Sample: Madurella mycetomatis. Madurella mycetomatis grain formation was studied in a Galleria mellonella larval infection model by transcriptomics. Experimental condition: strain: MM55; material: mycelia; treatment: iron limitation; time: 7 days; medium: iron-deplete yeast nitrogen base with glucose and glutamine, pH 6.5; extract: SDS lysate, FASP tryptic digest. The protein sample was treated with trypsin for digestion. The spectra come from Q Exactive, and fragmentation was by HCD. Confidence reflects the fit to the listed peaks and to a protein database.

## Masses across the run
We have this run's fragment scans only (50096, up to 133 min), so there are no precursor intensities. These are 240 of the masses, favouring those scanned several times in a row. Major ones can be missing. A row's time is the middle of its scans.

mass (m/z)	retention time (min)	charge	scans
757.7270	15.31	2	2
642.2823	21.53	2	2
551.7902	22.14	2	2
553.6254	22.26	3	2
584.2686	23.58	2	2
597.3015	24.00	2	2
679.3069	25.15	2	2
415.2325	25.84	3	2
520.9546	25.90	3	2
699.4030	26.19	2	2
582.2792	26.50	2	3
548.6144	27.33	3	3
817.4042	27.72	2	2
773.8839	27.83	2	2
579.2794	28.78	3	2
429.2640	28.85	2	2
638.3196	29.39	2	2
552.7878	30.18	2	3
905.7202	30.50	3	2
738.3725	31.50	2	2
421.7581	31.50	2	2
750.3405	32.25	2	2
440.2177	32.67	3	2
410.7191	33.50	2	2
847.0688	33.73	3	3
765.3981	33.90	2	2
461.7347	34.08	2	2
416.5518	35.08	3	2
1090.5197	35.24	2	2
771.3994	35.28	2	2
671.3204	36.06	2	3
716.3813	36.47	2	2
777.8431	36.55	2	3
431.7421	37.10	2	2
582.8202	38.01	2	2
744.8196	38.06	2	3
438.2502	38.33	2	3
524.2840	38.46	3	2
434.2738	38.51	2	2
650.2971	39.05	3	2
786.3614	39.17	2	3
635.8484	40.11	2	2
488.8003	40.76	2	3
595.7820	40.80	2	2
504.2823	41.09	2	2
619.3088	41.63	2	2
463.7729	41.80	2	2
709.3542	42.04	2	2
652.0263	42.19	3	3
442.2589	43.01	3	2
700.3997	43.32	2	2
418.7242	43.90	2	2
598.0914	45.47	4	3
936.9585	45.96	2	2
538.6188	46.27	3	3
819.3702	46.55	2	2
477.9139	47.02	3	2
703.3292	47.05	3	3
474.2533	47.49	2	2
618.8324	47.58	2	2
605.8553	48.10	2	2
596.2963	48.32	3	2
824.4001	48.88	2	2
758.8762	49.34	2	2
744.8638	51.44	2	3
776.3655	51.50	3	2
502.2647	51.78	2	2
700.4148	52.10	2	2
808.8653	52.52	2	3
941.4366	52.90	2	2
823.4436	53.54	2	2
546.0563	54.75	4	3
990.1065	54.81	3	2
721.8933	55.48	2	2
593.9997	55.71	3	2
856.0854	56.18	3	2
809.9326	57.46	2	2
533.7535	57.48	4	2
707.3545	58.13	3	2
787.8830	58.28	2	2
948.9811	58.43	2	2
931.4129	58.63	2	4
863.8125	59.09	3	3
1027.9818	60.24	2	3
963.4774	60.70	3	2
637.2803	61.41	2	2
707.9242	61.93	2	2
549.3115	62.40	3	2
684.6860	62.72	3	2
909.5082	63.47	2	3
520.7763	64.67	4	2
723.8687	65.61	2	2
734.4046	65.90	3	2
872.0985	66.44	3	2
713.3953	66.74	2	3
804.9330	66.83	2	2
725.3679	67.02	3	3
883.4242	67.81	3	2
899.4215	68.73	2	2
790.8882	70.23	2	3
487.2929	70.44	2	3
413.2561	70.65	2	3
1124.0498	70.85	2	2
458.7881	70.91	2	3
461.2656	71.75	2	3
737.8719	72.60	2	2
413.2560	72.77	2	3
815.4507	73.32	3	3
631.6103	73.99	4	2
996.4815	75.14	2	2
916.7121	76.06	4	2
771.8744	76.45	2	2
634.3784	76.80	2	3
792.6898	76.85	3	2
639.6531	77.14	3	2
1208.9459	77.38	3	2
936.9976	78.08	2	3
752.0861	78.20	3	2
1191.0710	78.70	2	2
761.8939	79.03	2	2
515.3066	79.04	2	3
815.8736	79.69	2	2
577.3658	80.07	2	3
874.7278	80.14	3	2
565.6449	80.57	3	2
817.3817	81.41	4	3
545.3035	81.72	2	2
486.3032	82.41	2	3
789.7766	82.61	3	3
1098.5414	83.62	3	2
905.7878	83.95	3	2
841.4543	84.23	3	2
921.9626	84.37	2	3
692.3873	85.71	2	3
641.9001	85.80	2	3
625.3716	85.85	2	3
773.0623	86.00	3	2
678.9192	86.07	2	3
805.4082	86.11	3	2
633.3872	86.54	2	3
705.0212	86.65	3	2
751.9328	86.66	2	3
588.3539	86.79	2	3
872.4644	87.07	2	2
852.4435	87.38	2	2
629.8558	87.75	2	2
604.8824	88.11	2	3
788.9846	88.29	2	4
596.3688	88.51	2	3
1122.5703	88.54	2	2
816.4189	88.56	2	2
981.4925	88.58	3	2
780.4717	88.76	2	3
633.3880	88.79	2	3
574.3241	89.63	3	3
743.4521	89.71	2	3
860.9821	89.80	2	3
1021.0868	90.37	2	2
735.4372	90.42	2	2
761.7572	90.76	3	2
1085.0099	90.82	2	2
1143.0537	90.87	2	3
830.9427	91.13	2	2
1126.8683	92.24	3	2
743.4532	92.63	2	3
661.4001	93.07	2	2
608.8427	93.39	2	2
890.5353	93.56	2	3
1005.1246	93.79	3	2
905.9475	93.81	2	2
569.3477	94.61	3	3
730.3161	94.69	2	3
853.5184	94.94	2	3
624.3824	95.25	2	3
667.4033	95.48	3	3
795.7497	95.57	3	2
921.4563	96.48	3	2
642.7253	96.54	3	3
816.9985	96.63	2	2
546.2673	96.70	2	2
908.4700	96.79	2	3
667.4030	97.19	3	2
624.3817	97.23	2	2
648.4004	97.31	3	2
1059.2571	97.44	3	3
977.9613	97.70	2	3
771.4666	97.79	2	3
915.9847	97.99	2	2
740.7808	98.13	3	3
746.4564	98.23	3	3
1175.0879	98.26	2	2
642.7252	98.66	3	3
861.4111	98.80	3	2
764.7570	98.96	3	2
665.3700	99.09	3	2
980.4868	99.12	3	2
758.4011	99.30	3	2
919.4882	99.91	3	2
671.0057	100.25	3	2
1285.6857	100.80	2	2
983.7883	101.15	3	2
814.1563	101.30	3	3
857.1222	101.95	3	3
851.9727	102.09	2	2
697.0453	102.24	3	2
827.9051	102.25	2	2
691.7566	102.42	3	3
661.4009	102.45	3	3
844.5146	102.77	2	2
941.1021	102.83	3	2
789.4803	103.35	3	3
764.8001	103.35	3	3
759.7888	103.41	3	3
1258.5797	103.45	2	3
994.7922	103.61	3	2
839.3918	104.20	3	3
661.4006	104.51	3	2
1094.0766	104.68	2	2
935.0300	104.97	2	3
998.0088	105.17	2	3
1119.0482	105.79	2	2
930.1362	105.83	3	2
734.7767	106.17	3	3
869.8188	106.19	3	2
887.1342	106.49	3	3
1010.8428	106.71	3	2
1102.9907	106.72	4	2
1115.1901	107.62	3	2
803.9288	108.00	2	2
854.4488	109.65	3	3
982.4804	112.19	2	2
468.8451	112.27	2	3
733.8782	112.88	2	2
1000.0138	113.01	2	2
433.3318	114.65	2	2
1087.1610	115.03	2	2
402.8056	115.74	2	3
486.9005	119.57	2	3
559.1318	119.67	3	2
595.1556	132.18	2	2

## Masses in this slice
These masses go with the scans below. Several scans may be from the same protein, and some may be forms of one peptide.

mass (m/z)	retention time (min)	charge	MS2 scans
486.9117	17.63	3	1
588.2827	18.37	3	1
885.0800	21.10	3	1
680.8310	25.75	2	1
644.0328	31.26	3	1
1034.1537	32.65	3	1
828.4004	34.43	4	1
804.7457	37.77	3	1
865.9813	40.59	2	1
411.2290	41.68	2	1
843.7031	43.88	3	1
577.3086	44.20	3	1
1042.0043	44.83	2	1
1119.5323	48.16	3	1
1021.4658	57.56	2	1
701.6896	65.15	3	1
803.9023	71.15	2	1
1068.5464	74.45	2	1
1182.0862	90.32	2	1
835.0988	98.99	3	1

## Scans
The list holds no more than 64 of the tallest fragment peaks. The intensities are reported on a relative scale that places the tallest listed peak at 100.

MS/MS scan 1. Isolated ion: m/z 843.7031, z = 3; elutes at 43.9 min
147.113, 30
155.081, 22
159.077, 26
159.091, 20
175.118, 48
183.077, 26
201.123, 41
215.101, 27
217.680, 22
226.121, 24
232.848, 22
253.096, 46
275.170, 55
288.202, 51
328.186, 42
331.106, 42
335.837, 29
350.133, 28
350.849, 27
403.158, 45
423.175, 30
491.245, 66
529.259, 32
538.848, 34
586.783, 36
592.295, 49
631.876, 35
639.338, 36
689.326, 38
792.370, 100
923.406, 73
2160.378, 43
Ions assigned:
| m/z | ion |
|---|---|
| 147.11 | y1 |
| 275.17 | y3 |
| 491.25 | y5 |
| 592.30 | y6 |
| 792.37 | y8 |
| 923.41 | y9 |
| 215.10 | b2 |
| 328.19 | b3 |
| 201.12 | y2-NH3 |
Candidates, best first:
- VDIAEESKADSAEEMMAETSEGAK via the M+1 peak (confidence 0.90)
From: Paternally-expressed gene 3 protein (MMYC01_206218, A0A175VVU6)

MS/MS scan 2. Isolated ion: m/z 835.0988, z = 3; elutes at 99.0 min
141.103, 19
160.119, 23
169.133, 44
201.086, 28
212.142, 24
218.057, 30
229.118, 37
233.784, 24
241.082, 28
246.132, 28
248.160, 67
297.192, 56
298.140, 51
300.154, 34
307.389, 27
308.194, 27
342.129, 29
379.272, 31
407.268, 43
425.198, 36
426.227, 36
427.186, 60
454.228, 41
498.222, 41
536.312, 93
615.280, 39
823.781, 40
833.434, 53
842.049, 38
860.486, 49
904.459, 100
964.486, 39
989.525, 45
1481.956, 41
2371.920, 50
Ions assigned:
| m/z | ion |
|---|---|
| 248.16 | y2 |
| 904.46 | y8 |
| 454.23 | b5 |
| 860.49 | b9 |
| 989.53 | b10 |
| 298.14 | internal-EPA |
| 300.15 | internal-AEV |
| 308.19 | internal-PPL |
| 407.27 | internal-PPLV |
| 498.22 | internal-PAEEA |
Candidates, best first:
- AGPVEPPLVEPAEEAIAEVVEETK (confidence 0.90)
From: Paternally-expressed gene 3 protein (MMYC01_206218, A0A175VVU6)

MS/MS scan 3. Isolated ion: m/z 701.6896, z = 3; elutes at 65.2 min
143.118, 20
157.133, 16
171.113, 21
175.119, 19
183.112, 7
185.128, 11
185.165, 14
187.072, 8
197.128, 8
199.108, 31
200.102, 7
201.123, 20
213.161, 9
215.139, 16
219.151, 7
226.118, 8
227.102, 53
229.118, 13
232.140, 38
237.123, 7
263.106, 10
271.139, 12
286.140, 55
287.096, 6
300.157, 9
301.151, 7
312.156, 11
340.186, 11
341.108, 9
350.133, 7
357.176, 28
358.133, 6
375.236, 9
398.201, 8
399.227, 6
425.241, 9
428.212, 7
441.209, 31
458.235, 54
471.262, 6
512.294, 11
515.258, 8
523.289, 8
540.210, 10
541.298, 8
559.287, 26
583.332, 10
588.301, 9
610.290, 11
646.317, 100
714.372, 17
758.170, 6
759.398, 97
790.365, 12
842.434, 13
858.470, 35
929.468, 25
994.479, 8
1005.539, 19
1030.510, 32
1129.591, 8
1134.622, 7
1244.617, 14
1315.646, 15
Ions assigned:
| m/z | ion |
|---|---|
| 175.12 | y1 |
| 375.24 | y3 |
| 512.29 | y4 |
| 583.33 | y5 |
| 714.37 | y6 |
| 842.43 | y7 |
| 929.47 | y8 |
| 1030.51 | y9 |
| 1129.59 | y10 |
| 1244.62 | y11 |
| 1315.65 | y12 |
| 185.13 | b2 |
| 157.13 | a2 |
Candidates, best first:
- ALPELTYADVTSQMAHSLR (confidence 0.99)
From: asparaginase (MMYC01_210472, A0A175VP17)
Apparently also in the isolation window: GLDLAAQAGNDAFVISTPEGR, 3+, precursor 701.36. Ions: b2 171.11, y2 232.14, b3 286.14, b4 399.23, y4 458.24, b6 541.30, y5 559.29, y6 646.32, y7 759.40, y8 858.47, y9 1005.54

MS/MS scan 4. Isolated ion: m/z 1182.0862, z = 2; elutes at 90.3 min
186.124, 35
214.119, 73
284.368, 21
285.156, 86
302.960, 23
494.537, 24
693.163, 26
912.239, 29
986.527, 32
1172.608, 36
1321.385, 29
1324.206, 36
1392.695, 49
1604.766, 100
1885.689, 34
Ions assigned:
| m/z | ion |
|---|---|
| 986.53 | y8 |
| 1172.61 | y9 |
| 1392.70 | y11 |
| 1604.77 | y13 |
| 214.12 | b2 |
| 285.16 | b3 |
| 186.12 | a2 |
Candidates, best first:
- NVAFVLDPDGYWVEIVQNER (confidence 0.90)
From: Lactoylglutathione lyase (MMYC01_210409, A0A175VND2)

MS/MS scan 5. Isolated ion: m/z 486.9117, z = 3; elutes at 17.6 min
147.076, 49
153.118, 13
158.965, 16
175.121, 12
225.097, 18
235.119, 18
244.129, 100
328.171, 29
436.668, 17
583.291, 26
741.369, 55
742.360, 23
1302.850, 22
Ions assigned:
| m/z | ion |
|---|---|
| 147.08 | y1 |
| 244.13 | y2 |
| 328.17 | b3 |
| 583.29 | b6 |
| 741.37 | b8 |
| 225.10 | internal-SH |
| 235.12 | internal-HP |
Candidates, best first:
- RGNPTGASHLSHPQ (confidence 0.90)
From: Respiration factor 2 (MMYC01_210448, A0A175VNP0)

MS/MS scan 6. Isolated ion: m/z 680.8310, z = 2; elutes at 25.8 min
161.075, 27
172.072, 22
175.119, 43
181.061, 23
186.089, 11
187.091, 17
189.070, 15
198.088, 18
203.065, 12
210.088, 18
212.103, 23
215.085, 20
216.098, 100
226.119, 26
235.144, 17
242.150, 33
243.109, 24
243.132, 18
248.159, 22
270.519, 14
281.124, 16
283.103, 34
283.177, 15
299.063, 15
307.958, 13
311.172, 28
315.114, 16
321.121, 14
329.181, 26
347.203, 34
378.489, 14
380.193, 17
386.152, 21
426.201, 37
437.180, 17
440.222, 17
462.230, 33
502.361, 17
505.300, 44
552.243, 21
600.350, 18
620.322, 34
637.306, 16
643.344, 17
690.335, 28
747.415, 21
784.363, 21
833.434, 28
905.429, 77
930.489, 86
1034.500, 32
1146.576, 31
Ions assigned:
| m/z | ion |
|---|---|
| 248.16 | y2 |
| 505.30 | y5 |
| 620.32 | y6 |
| 833.43 | y9 |
| 930.49 | y10 |
| 189.07 | b2 |
| 380.19 | y8-NH3^2 |
| 161.08 | a2 |
| 212.10 | internal-PGG |
| 226.12 | internal-APG |
| 243.11 | internal-GNA |
| 311.17 | internal-PGGV |
| 426.20 | internal-PGGVD |
Candidates, best first:
- GMGNAPGGVDGSLTK (confidence 0.85)
From: asparaginase (MMYC01_210472, A0A175VP17)

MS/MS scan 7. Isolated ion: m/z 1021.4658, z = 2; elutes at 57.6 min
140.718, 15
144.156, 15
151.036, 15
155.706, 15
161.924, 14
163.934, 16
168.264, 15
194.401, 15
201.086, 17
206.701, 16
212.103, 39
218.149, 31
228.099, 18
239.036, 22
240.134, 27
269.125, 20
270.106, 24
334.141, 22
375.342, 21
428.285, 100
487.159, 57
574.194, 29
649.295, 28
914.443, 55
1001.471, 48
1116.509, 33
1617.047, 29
Ions assigned:
| m/z | ion |
|---|---|
| 218.15 | y2 |
| 428.29 | y4 |
| 914.44 | y8 |
| 1001.47 | y9 |
| 1116.51 | y10 |
| 240.13 | b3-H2O |
| 334.14 | internal-AFD |
| 487.16 | internal-PNC(+57.02)D |
Candidates, best first:
- VSASSFEAFDSPNC(+57.02)DPLAK (confidence 0.90)
From: asparaginase (MMYC01_210472, A0A175VP17)

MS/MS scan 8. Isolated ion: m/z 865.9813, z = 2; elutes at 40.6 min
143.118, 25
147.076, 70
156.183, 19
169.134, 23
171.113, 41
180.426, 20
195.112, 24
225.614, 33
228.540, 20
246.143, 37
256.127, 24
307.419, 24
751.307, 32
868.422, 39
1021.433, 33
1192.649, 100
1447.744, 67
Ions assigned:
| m/z | ion |
|---|---|
| 147.08 | y1 |
| 246.14 | y2 |
| 1192.65 | y13 |
| 1447.74 | y16 |
| 171.11 | b2 |
| 143.12 | a2 |
| 256.13 | internal-PSA |
Candidates, best first:
- GILPSAPGRPAAPAAGTVQ (confidence 0.80)
From: Respiration factor 2 (MMYC01_210448, A0A175VNP0), if the peptide is right

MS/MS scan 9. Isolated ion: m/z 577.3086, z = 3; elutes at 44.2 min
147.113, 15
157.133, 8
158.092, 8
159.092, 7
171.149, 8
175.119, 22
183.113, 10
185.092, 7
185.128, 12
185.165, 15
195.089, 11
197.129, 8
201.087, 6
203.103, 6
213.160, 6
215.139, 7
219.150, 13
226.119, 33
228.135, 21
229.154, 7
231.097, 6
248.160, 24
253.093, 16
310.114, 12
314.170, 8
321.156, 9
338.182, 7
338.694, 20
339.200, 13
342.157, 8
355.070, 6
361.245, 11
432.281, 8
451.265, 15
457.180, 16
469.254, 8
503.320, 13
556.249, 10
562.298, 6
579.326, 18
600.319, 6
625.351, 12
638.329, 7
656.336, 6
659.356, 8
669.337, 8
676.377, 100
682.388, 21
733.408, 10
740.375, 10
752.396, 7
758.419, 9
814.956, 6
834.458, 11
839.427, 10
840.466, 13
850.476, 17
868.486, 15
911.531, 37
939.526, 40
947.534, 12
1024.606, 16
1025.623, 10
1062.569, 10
Ions assigned:
| m/z | ion |
|---|---|
| 147.11 | y1 |
| 248.16 | y2 |
| 361.25 | y3 |
| 432.28 | y4 |
| 503.32 | y5 |
| 733.41 | y7 |
| 834.46 | y8 |
| 947.53 | y9 |
| 1062.57 | y10 |
| 600.32 | y11^2 |
| 228.14 | b3 |
Candidates, best first:
- AGVVFGHDLTTEAALTK (confidence 0.99)
From: asparaginase (MMYC01_210472, A0A175VP17)

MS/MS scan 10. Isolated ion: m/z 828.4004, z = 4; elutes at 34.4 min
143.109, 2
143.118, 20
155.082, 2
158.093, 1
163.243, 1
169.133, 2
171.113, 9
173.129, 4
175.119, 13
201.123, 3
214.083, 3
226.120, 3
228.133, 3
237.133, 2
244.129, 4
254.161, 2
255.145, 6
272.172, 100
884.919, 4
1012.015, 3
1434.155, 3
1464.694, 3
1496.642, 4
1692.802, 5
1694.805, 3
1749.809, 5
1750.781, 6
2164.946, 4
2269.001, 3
Ions assigned:
| m/z | ion |
|---|---|
| 175.12 | y1 |
| 272.17 | y2 |
| 171.11 | b2 |
| 228.13 | b3 |
| 158.09 | y1-NH3 |
| 254.16 | y2-H2O |
| 255.15 | y2-NH3 |
| 1749.81 | y15-H2O |
| 1750.78 | y15-NH3 |
| 143.12 | a2 |
| 155.08 | internal-GP |
| 173.13 | internal-SI-CO |
| 201.12 | internal-SI |
| 244.13 | internal-DK |
Candidates, best first:
- AVGSSIDDKTGEQGPVAERPVQDTASYYDPR via the M+2 peak (confidence 0.60)
From: Paternally-expressed gene 3 protein (MMYC01_206218, A0A175VVU6), if the peptide is right

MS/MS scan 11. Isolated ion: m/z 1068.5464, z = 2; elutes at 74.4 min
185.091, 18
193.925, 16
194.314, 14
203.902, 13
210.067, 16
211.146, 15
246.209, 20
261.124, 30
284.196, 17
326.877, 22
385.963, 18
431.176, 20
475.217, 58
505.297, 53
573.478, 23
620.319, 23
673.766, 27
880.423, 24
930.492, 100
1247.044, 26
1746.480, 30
Ions assigned:
| m/z | ion |
|---|---|
| 505.30 | y5 |
| 620.32 | y6 |
| 930.49 | y10 |
| 284.20 | b3 |
Candidates, best first:
- GLILETFGMGNAPGGVDGSLTK via the M+2 peak (confidence 0.60)
From: asparaginase (MMYC01_210472, A0A175VP17), if the peptide is right

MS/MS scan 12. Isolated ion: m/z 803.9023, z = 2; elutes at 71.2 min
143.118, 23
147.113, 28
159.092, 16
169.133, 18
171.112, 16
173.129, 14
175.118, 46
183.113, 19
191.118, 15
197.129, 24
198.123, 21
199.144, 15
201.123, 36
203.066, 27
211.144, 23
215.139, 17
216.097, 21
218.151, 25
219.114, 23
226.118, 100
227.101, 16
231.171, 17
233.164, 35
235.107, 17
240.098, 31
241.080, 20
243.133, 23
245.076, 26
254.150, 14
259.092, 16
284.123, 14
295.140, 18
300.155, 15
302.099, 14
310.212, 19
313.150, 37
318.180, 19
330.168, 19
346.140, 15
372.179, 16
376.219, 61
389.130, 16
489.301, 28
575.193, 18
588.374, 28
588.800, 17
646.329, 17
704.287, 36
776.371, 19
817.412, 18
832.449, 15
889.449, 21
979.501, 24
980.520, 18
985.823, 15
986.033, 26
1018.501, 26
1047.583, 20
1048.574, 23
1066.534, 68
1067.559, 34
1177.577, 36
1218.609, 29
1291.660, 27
Ions assigned: no assignments
Candidates, best first: unknown

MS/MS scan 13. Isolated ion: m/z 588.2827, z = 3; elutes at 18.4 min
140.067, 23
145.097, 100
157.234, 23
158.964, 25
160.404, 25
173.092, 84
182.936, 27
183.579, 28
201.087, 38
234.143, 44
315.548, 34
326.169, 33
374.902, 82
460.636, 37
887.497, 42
Ions assigned:
| m/z | ion |
|---|---|
| 234.14 | y2 |
| 887.50 | y8 |
| 173.09 | b2 |
| 145.10 | a2 |
| 201.09 | internal-AE |
| 326.17 | internal-EPV |
Candidates, best first:
- TAAEGTEESKAEPVESK (confidence 0.60)
From: Paternally-expressed gene 3 protein (MMYC01_206218, A0A175VVU6), if the peptide is right

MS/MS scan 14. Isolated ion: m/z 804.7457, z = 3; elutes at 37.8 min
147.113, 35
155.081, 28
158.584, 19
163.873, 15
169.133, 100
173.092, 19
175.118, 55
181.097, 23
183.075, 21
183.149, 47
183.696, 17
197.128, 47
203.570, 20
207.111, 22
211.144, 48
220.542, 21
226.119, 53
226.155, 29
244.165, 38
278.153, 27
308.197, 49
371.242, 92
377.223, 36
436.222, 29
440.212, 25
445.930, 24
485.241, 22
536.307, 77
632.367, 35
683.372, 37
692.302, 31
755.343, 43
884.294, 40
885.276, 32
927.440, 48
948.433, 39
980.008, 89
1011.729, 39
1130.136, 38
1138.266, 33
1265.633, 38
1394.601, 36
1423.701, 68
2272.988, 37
Ions assigned:
| m/z | ion |
|---|---|
| 147.11 | y1 |
| 244.17 | y2 |
| 683.37 | y6 |
| 927.44 | y8 |
| 1423.70 | y13 |
| 980.01 | y18^2 |
| 226.12 | b3 |
| 226.16 | y2-H2O |
| 436.22 | b5-H2O |
| 308.20 | internal-PPL |
| 440.21 | internal-EPVN |
| 536.31 | internal-PPLVE |
Candidates, best first:
- AGPVEPPLVEPAEAKDEPVNEPK (confidence 0.90)
From: Paternally-expressed gene 3 protein (MMYC01_206218, A0A175VVU6)

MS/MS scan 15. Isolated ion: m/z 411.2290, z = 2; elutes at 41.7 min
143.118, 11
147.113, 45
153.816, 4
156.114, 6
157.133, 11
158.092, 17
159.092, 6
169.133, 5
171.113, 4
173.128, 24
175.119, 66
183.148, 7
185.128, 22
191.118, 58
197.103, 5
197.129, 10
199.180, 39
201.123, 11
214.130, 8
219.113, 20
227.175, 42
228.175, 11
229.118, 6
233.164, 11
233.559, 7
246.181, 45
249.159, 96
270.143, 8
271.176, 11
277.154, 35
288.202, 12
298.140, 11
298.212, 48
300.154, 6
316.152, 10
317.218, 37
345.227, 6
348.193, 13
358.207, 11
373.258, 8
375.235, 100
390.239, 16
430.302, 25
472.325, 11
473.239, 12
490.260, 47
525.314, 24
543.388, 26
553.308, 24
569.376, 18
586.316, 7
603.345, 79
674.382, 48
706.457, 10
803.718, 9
Ions assigned:
| m/z | ion |
|---|---|
| 175.12 | y1 |
| 288.20 | y2 |
| 375.24 | y3 |
| 490.26 | y4 |
| 603.35 | y5 |
| 674.38 | y6 |
| 219.11 | b2 |
| 158.09 | y1-NH3 |
| 271.18 | y2-NH3 |
| 358.21 | y3-NH3 |
| 473.24 | y4-NH3 |
| 586.32 | y5-NH3 |
| 191.12 | a2 |
| 298.14 | internal-LDS-H2O |
| 300.15 | internal-ALD |
| 316.15 | internal-LDS |
Candidates, best first:
- FALDSLR (confidence 0.99)
From: asparaginase (MMYC01_210472, A0A175VP17)

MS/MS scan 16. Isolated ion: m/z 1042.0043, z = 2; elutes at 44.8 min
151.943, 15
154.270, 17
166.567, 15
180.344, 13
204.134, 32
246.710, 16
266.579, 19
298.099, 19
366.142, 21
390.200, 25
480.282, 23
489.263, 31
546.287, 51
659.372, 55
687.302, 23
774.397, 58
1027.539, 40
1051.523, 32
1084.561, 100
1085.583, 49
Ions assigned:
| m/z | ion |
|---|---|
| 204.13 | y2 |
| 390.20 | y4 |
| 489.26 | y5 |
| 546.29 | y6 |
| 659.37 | y7 |
| 774.40 | y8 |
| 1027.54 | y11 |
| 1084.56 | y12 |
Candidates, best first:
- GGGAGDGQSAAGIGPGVDLGVGEGK (confidence 0.90)
From: asparaginase (MMYC01_210472, A0A175VP17)

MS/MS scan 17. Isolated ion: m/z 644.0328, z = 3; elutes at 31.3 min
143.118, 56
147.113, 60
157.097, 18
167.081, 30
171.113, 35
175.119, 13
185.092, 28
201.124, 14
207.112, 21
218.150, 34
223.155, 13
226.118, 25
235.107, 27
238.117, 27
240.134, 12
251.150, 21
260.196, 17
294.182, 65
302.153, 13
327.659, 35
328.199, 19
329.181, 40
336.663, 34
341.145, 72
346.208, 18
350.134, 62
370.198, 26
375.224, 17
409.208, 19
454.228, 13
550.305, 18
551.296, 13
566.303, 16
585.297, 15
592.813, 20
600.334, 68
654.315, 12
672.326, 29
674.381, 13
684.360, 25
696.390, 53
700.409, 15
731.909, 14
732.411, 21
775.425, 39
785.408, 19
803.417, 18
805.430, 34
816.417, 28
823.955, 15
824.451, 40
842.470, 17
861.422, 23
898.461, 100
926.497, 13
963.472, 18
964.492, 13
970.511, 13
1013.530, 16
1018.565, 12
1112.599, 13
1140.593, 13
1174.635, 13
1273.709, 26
Ions assigned:
| m/z | ion |
|---|---|
| 147.11 | y1 |
| 218.15 | y2 |
| 346.21 | y3 |
| 674.38 | y7 |
| 842.47 | y9 |
| 696.39 | y15^2 |
| 731.91 | y16^2 |
| 775.43 | y17^2 |
| 823.96 | y18^2 |
| 171.11 | b2 |
| 201.12 | y2-NH3 |
| 328.20 | y3-H2O |
| 329.18 | y3-NH3 |
| 143.12 | a2 |
| 226.12 | internal-APG |
| 240.13 | internal-PAA |
| 550.31 | internal-PGRPAA |
| 566.30 | internal-PSAPGR |
| 732.41 | y16^2 13C |
Candidates, best first:
- GILPSAPGRPAAPAAGTVQAK (confidence 0.99)
From: Respiration factor 2 (MMYC01_210448, A0A175VNP0)
Apparently also in the isolation window: HLHNTSLYFSEPQDLK, 3+, precursor 643.65. Ions: b2 251.15, y2 260.20, y3 375.22, y5 600.33, b7 803.42, y8 963.47

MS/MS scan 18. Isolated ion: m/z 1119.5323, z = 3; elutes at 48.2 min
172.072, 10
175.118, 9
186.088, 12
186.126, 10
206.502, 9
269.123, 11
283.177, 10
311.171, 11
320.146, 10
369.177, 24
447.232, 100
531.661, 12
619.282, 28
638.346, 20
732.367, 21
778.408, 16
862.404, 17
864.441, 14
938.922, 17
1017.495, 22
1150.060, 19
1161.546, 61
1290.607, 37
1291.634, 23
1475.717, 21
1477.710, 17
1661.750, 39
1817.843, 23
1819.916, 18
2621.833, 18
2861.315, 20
Ions assigned:
| m/z | ion |
|---|---|
| 175.12 | y1 |
| 447.23 | y5 |
| 619.28 | y7 |
| 732.37 | y8 |
| 1017.50 | y11 |
| 1161.55 | y13 |
| 1290.61 | y14 |
| 1475.72 | y16 |
| 1661.75 | y18 |
| 1817.84 | y20 |
| 1150.06 | y25^2 |
| 172.07 | b3 |
| 186.09 | internal-GQ |
| 311.17 | internal-GPGV |
| 369.18 | internal-PGVD |
Candidates, best first:
- GGGAGDGQSAAGIGPGVDLGVGEGKEGSGVELGDGGSAR via the M+2 peak (confidence 0.90)
From: asparaginase (MMYC01_210472, A0A175VP17)

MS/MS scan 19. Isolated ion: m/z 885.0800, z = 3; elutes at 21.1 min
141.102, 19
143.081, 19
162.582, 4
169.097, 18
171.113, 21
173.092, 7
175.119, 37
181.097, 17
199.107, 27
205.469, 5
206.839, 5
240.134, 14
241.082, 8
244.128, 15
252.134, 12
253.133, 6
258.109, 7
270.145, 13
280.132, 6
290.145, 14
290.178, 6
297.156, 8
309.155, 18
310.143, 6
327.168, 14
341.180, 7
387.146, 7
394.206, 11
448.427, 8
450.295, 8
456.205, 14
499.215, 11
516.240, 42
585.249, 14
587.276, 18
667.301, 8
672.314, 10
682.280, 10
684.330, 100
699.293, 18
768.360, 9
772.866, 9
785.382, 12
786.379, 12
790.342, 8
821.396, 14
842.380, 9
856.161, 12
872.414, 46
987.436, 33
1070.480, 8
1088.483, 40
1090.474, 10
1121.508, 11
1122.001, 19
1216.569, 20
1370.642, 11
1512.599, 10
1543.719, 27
Ions assigned:
| m/z | ion |
|---|---|
| 175.12 | y1 |
| 290.15 | y2 |
| 516.24 | y4 |
| 587.28 | y5 |
| 684.33 | y6 |
| 785.38 | y7 |
| 872.41 | y8 |
| 987.44 | y9 |
| 1088.48 | y10 |
| 1216.57 | y11 |
| 1543.72 | y14 |
| 1121.51 | y20^2 |
| 143.08 | b2 |
| 244.13 | b3 |
| 341.18 | b4 |
| 499.22 | y4-NH3 |
| 667.30 | y6-NH3 |
| 1070.48 | y10-H2O |
| 394.21 | b5-H2O |
| 141.10 | internal-PA-CO |
| 169.10 | internal-PA |
| 171.11 | internal-TP-CO |
| 173.09 | internal-AT |
| 181.10 | internal-TP-H2O |
| 199.11 | internal-TP |
| 252.13 | internal-ATP-H2O |
| 258.11 | internal-QE |
| 270.15 | internal-ATP |
| 309.16 | internal-PTQ-H2O |
| 327.17 | internal-PTQ |
| 456.21 | internal-PTQE |
| 585.25 | internal-PTQEE |
| 672.31 | internal-PTEKTD |
| 699.29 | internal-PTQEEN |
| 786.38 | y7 13C |
| 1122.00 | y20^2 13C |
Candidates, best first:
- AATPAPTQEENPTEKTDSTPAPEDR (confidence 0.99)
From: Paternally-expressed gene 3 protein (MMYC01_206218, A0A175VVU6)

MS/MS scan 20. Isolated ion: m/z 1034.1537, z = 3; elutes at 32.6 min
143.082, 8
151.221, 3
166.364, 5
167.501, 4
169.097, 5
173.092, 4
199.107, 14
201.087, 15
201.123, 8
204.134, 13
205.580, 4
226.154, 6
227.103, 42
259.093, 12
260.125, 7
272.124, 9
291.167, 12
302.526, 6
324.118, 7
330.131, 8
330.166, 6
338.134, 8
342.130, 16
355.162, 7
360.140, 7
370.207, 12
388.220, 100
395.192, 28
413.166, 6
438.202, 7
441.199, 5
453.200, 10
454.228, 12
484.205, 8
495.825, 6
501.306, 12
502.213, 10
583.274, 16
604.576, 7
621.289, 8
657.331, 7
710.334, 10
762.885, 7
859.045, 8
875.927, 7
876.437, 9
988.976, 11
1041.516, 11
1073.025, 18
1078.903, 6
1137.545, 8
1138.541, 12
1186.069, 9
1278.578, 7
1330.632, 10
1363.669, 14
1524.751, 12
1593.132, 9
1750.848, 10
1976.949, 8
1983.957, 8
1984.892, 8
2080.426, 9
Ions assigned:
| m/z | ion |
|---|---|
| 204.13 | y2 |
| 291.17 | y3 |
| 388.22 | y4 |
| 501.31 | y5 |
| 1041.52 | y10 |
| 1524.75 | y14 |
| 762.89 | y14^2 |
| 1750.85 | y16 |
| 875.93 | y16^2 |
| 1976.95 | y18 |
| 988.98 | y18^2 |
| 1073.03 | y20^2 |
| 1137.55 | y21^2 |
| 1186.07 | y22^2 |
| 143.08 | b2 |
| 272.12 | b3 |
| 502.21 | b5 |
| 370.21 | y4-H2O |
| 484.21 | b5-H2O |
| 583.27 | b6-H2O |
| 169.10 | internal-PA |
| 173.09 | internal-AE-CO |
| 199.11 | internal-EP-CO |
| 201.09 | internal-AE |
| 201.12 | internal-TV |
| 226.15 | internal-PK |
| 227.10 | internal-EP |
| 259.09 | internal-EE |
| 324.12 | internal-PED-H2O |
| 330.13 | internal-AEE |
| 330.17 | internal-ETV |
| 342.13 | internal-PED |
| 360.14 | internal-EET |
| 395.19 | internal-PEPA |
| 453.20 | internal-EPEP |
| 621.29 | internal-PEPAPE |
| 710.33 | internal-PEPKEE |
Candidates, best first:
- AAEETVEPEPAPEPEPKEEPEDQALPSGK (confidence 0.99)
From: Paternally-expressed gene 3 protein (MMYC01_206218, A0A175VVU6)

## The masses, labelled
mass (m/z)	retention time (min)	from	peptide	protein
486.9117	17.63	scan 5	RGNPTGASHLSHPQ	Respiration factor 2 (A0A175VNP0)
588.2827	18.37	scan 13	TAAEGTEESKAEPVESK (uncertain)	Paternally-expressed gene 3 protein (A0A175VVU6), if the peptide is right
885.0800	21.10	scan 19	AATPAPTQEENPTEKTDSTPAPEDR	Paternally-expressed gene 3 protein (A0A175VVU6)
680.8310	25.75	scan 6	GMGNAPGGVDGSLTK	asparaginase (A0A175VP17)
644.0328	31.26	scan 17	GILPSAPGRPAAPAAGTVQAK	Respiration factor 2 (A0A175VNP0)
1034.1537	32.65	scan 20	AAEETVEPEPAPEPEPKEEPEDQALPSGK	Paternally-expressed gene 3 protein (A0A175VVU6)
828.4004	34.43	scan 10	AVGSSIDDKTGEQGPVAERPVQDTASYYDPR via the M+2 peak (uncertain)	Paternally-expressed gene 3 protein (A0A175VVU6), if the peptide is right
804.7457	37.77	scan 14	AGPVEPPLVEPAEAKDEPVNEPK	Paternally-expressed gene 3 protein (A0A175VVU6)
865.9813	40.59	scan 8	GILPSAPGRPAAPAAGTVQ (uncertain)	Respiration factor 2 (A0A175VNP0), if the peptide is right
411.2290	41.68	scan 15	FALDSLR	asparaginase (A0A175VP17)
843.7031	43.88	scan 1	VDIAEESKADSAEEMMAETSEGAK via the M+1 peak	Paternally-expressed gene 3 protein (A0A175VVU6)
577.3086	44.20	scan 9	AGVVFGHDLTTEAALTK	asparaginase (A0A175VP17)
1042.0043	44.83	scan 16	GGGAGDGQSAAGIGPGVDLGVGEGK	asparaginase (A0A175VP17)
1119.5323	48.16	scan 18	GGGAGDGQSAAGIGPGVDLGVGEGKEGSGVELGDGGSAR via the M+2 peak	asparaginase (A0A175VP17)
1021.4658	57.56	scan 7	VSASSFEAFDSPNC(+57.02)DPLAK	asparaginase (A0A175VP17)
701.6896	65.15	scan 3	ALPELTYADVTSQMAHSLR	asparaginase (A0A175VP17)
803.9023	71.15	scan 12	unlabelled	-
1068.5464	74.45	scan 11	GLILETFGMGNAPGGVDGSLTK via the M+2 peak (uncertain)	asparaginase (A0A175VP17), if the peptide is right
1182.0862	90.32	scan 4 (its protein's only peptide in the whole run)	NVAFVLDPDGYWVEIVQNER	Lactoylglutathione lyase (A0A175VND2) (rests on one peptide)
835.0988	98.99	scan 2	AGPVEPPLVEPAEEAIAEVVEETK	Paternally-expressed gene 3 protein (A0A175VVU6)

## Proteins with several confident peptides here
- Scans 1, 2, 14, 19 and 20: 5 peptides of Paternally-expressed gene 3 protein (MMYC01_206218, A0A175VVU6). These scans cover residues 130-158, 758-828 and 1327-1351 of its 2904 residues. Scans 10 and 13 may belong here too.
- Scans 3, 6, 7, 9, 15, 16 and 18: 7 peptides of asparaginase (MMYC01_210472, A0A175VP17). These scans cover residues 75-81, 208-226, 291-305, 341-357, 363-381 and 521-559 of its 571 residues. Scan 11 may belong here too.
- Scans 5 and 17: 2 peptides of Respiration factor 2 (MMYC01_210448, A0A175VNP0). These scans cover residues 196-216 and 282-295 of its 1016 residues. Scan 8 may belong here too.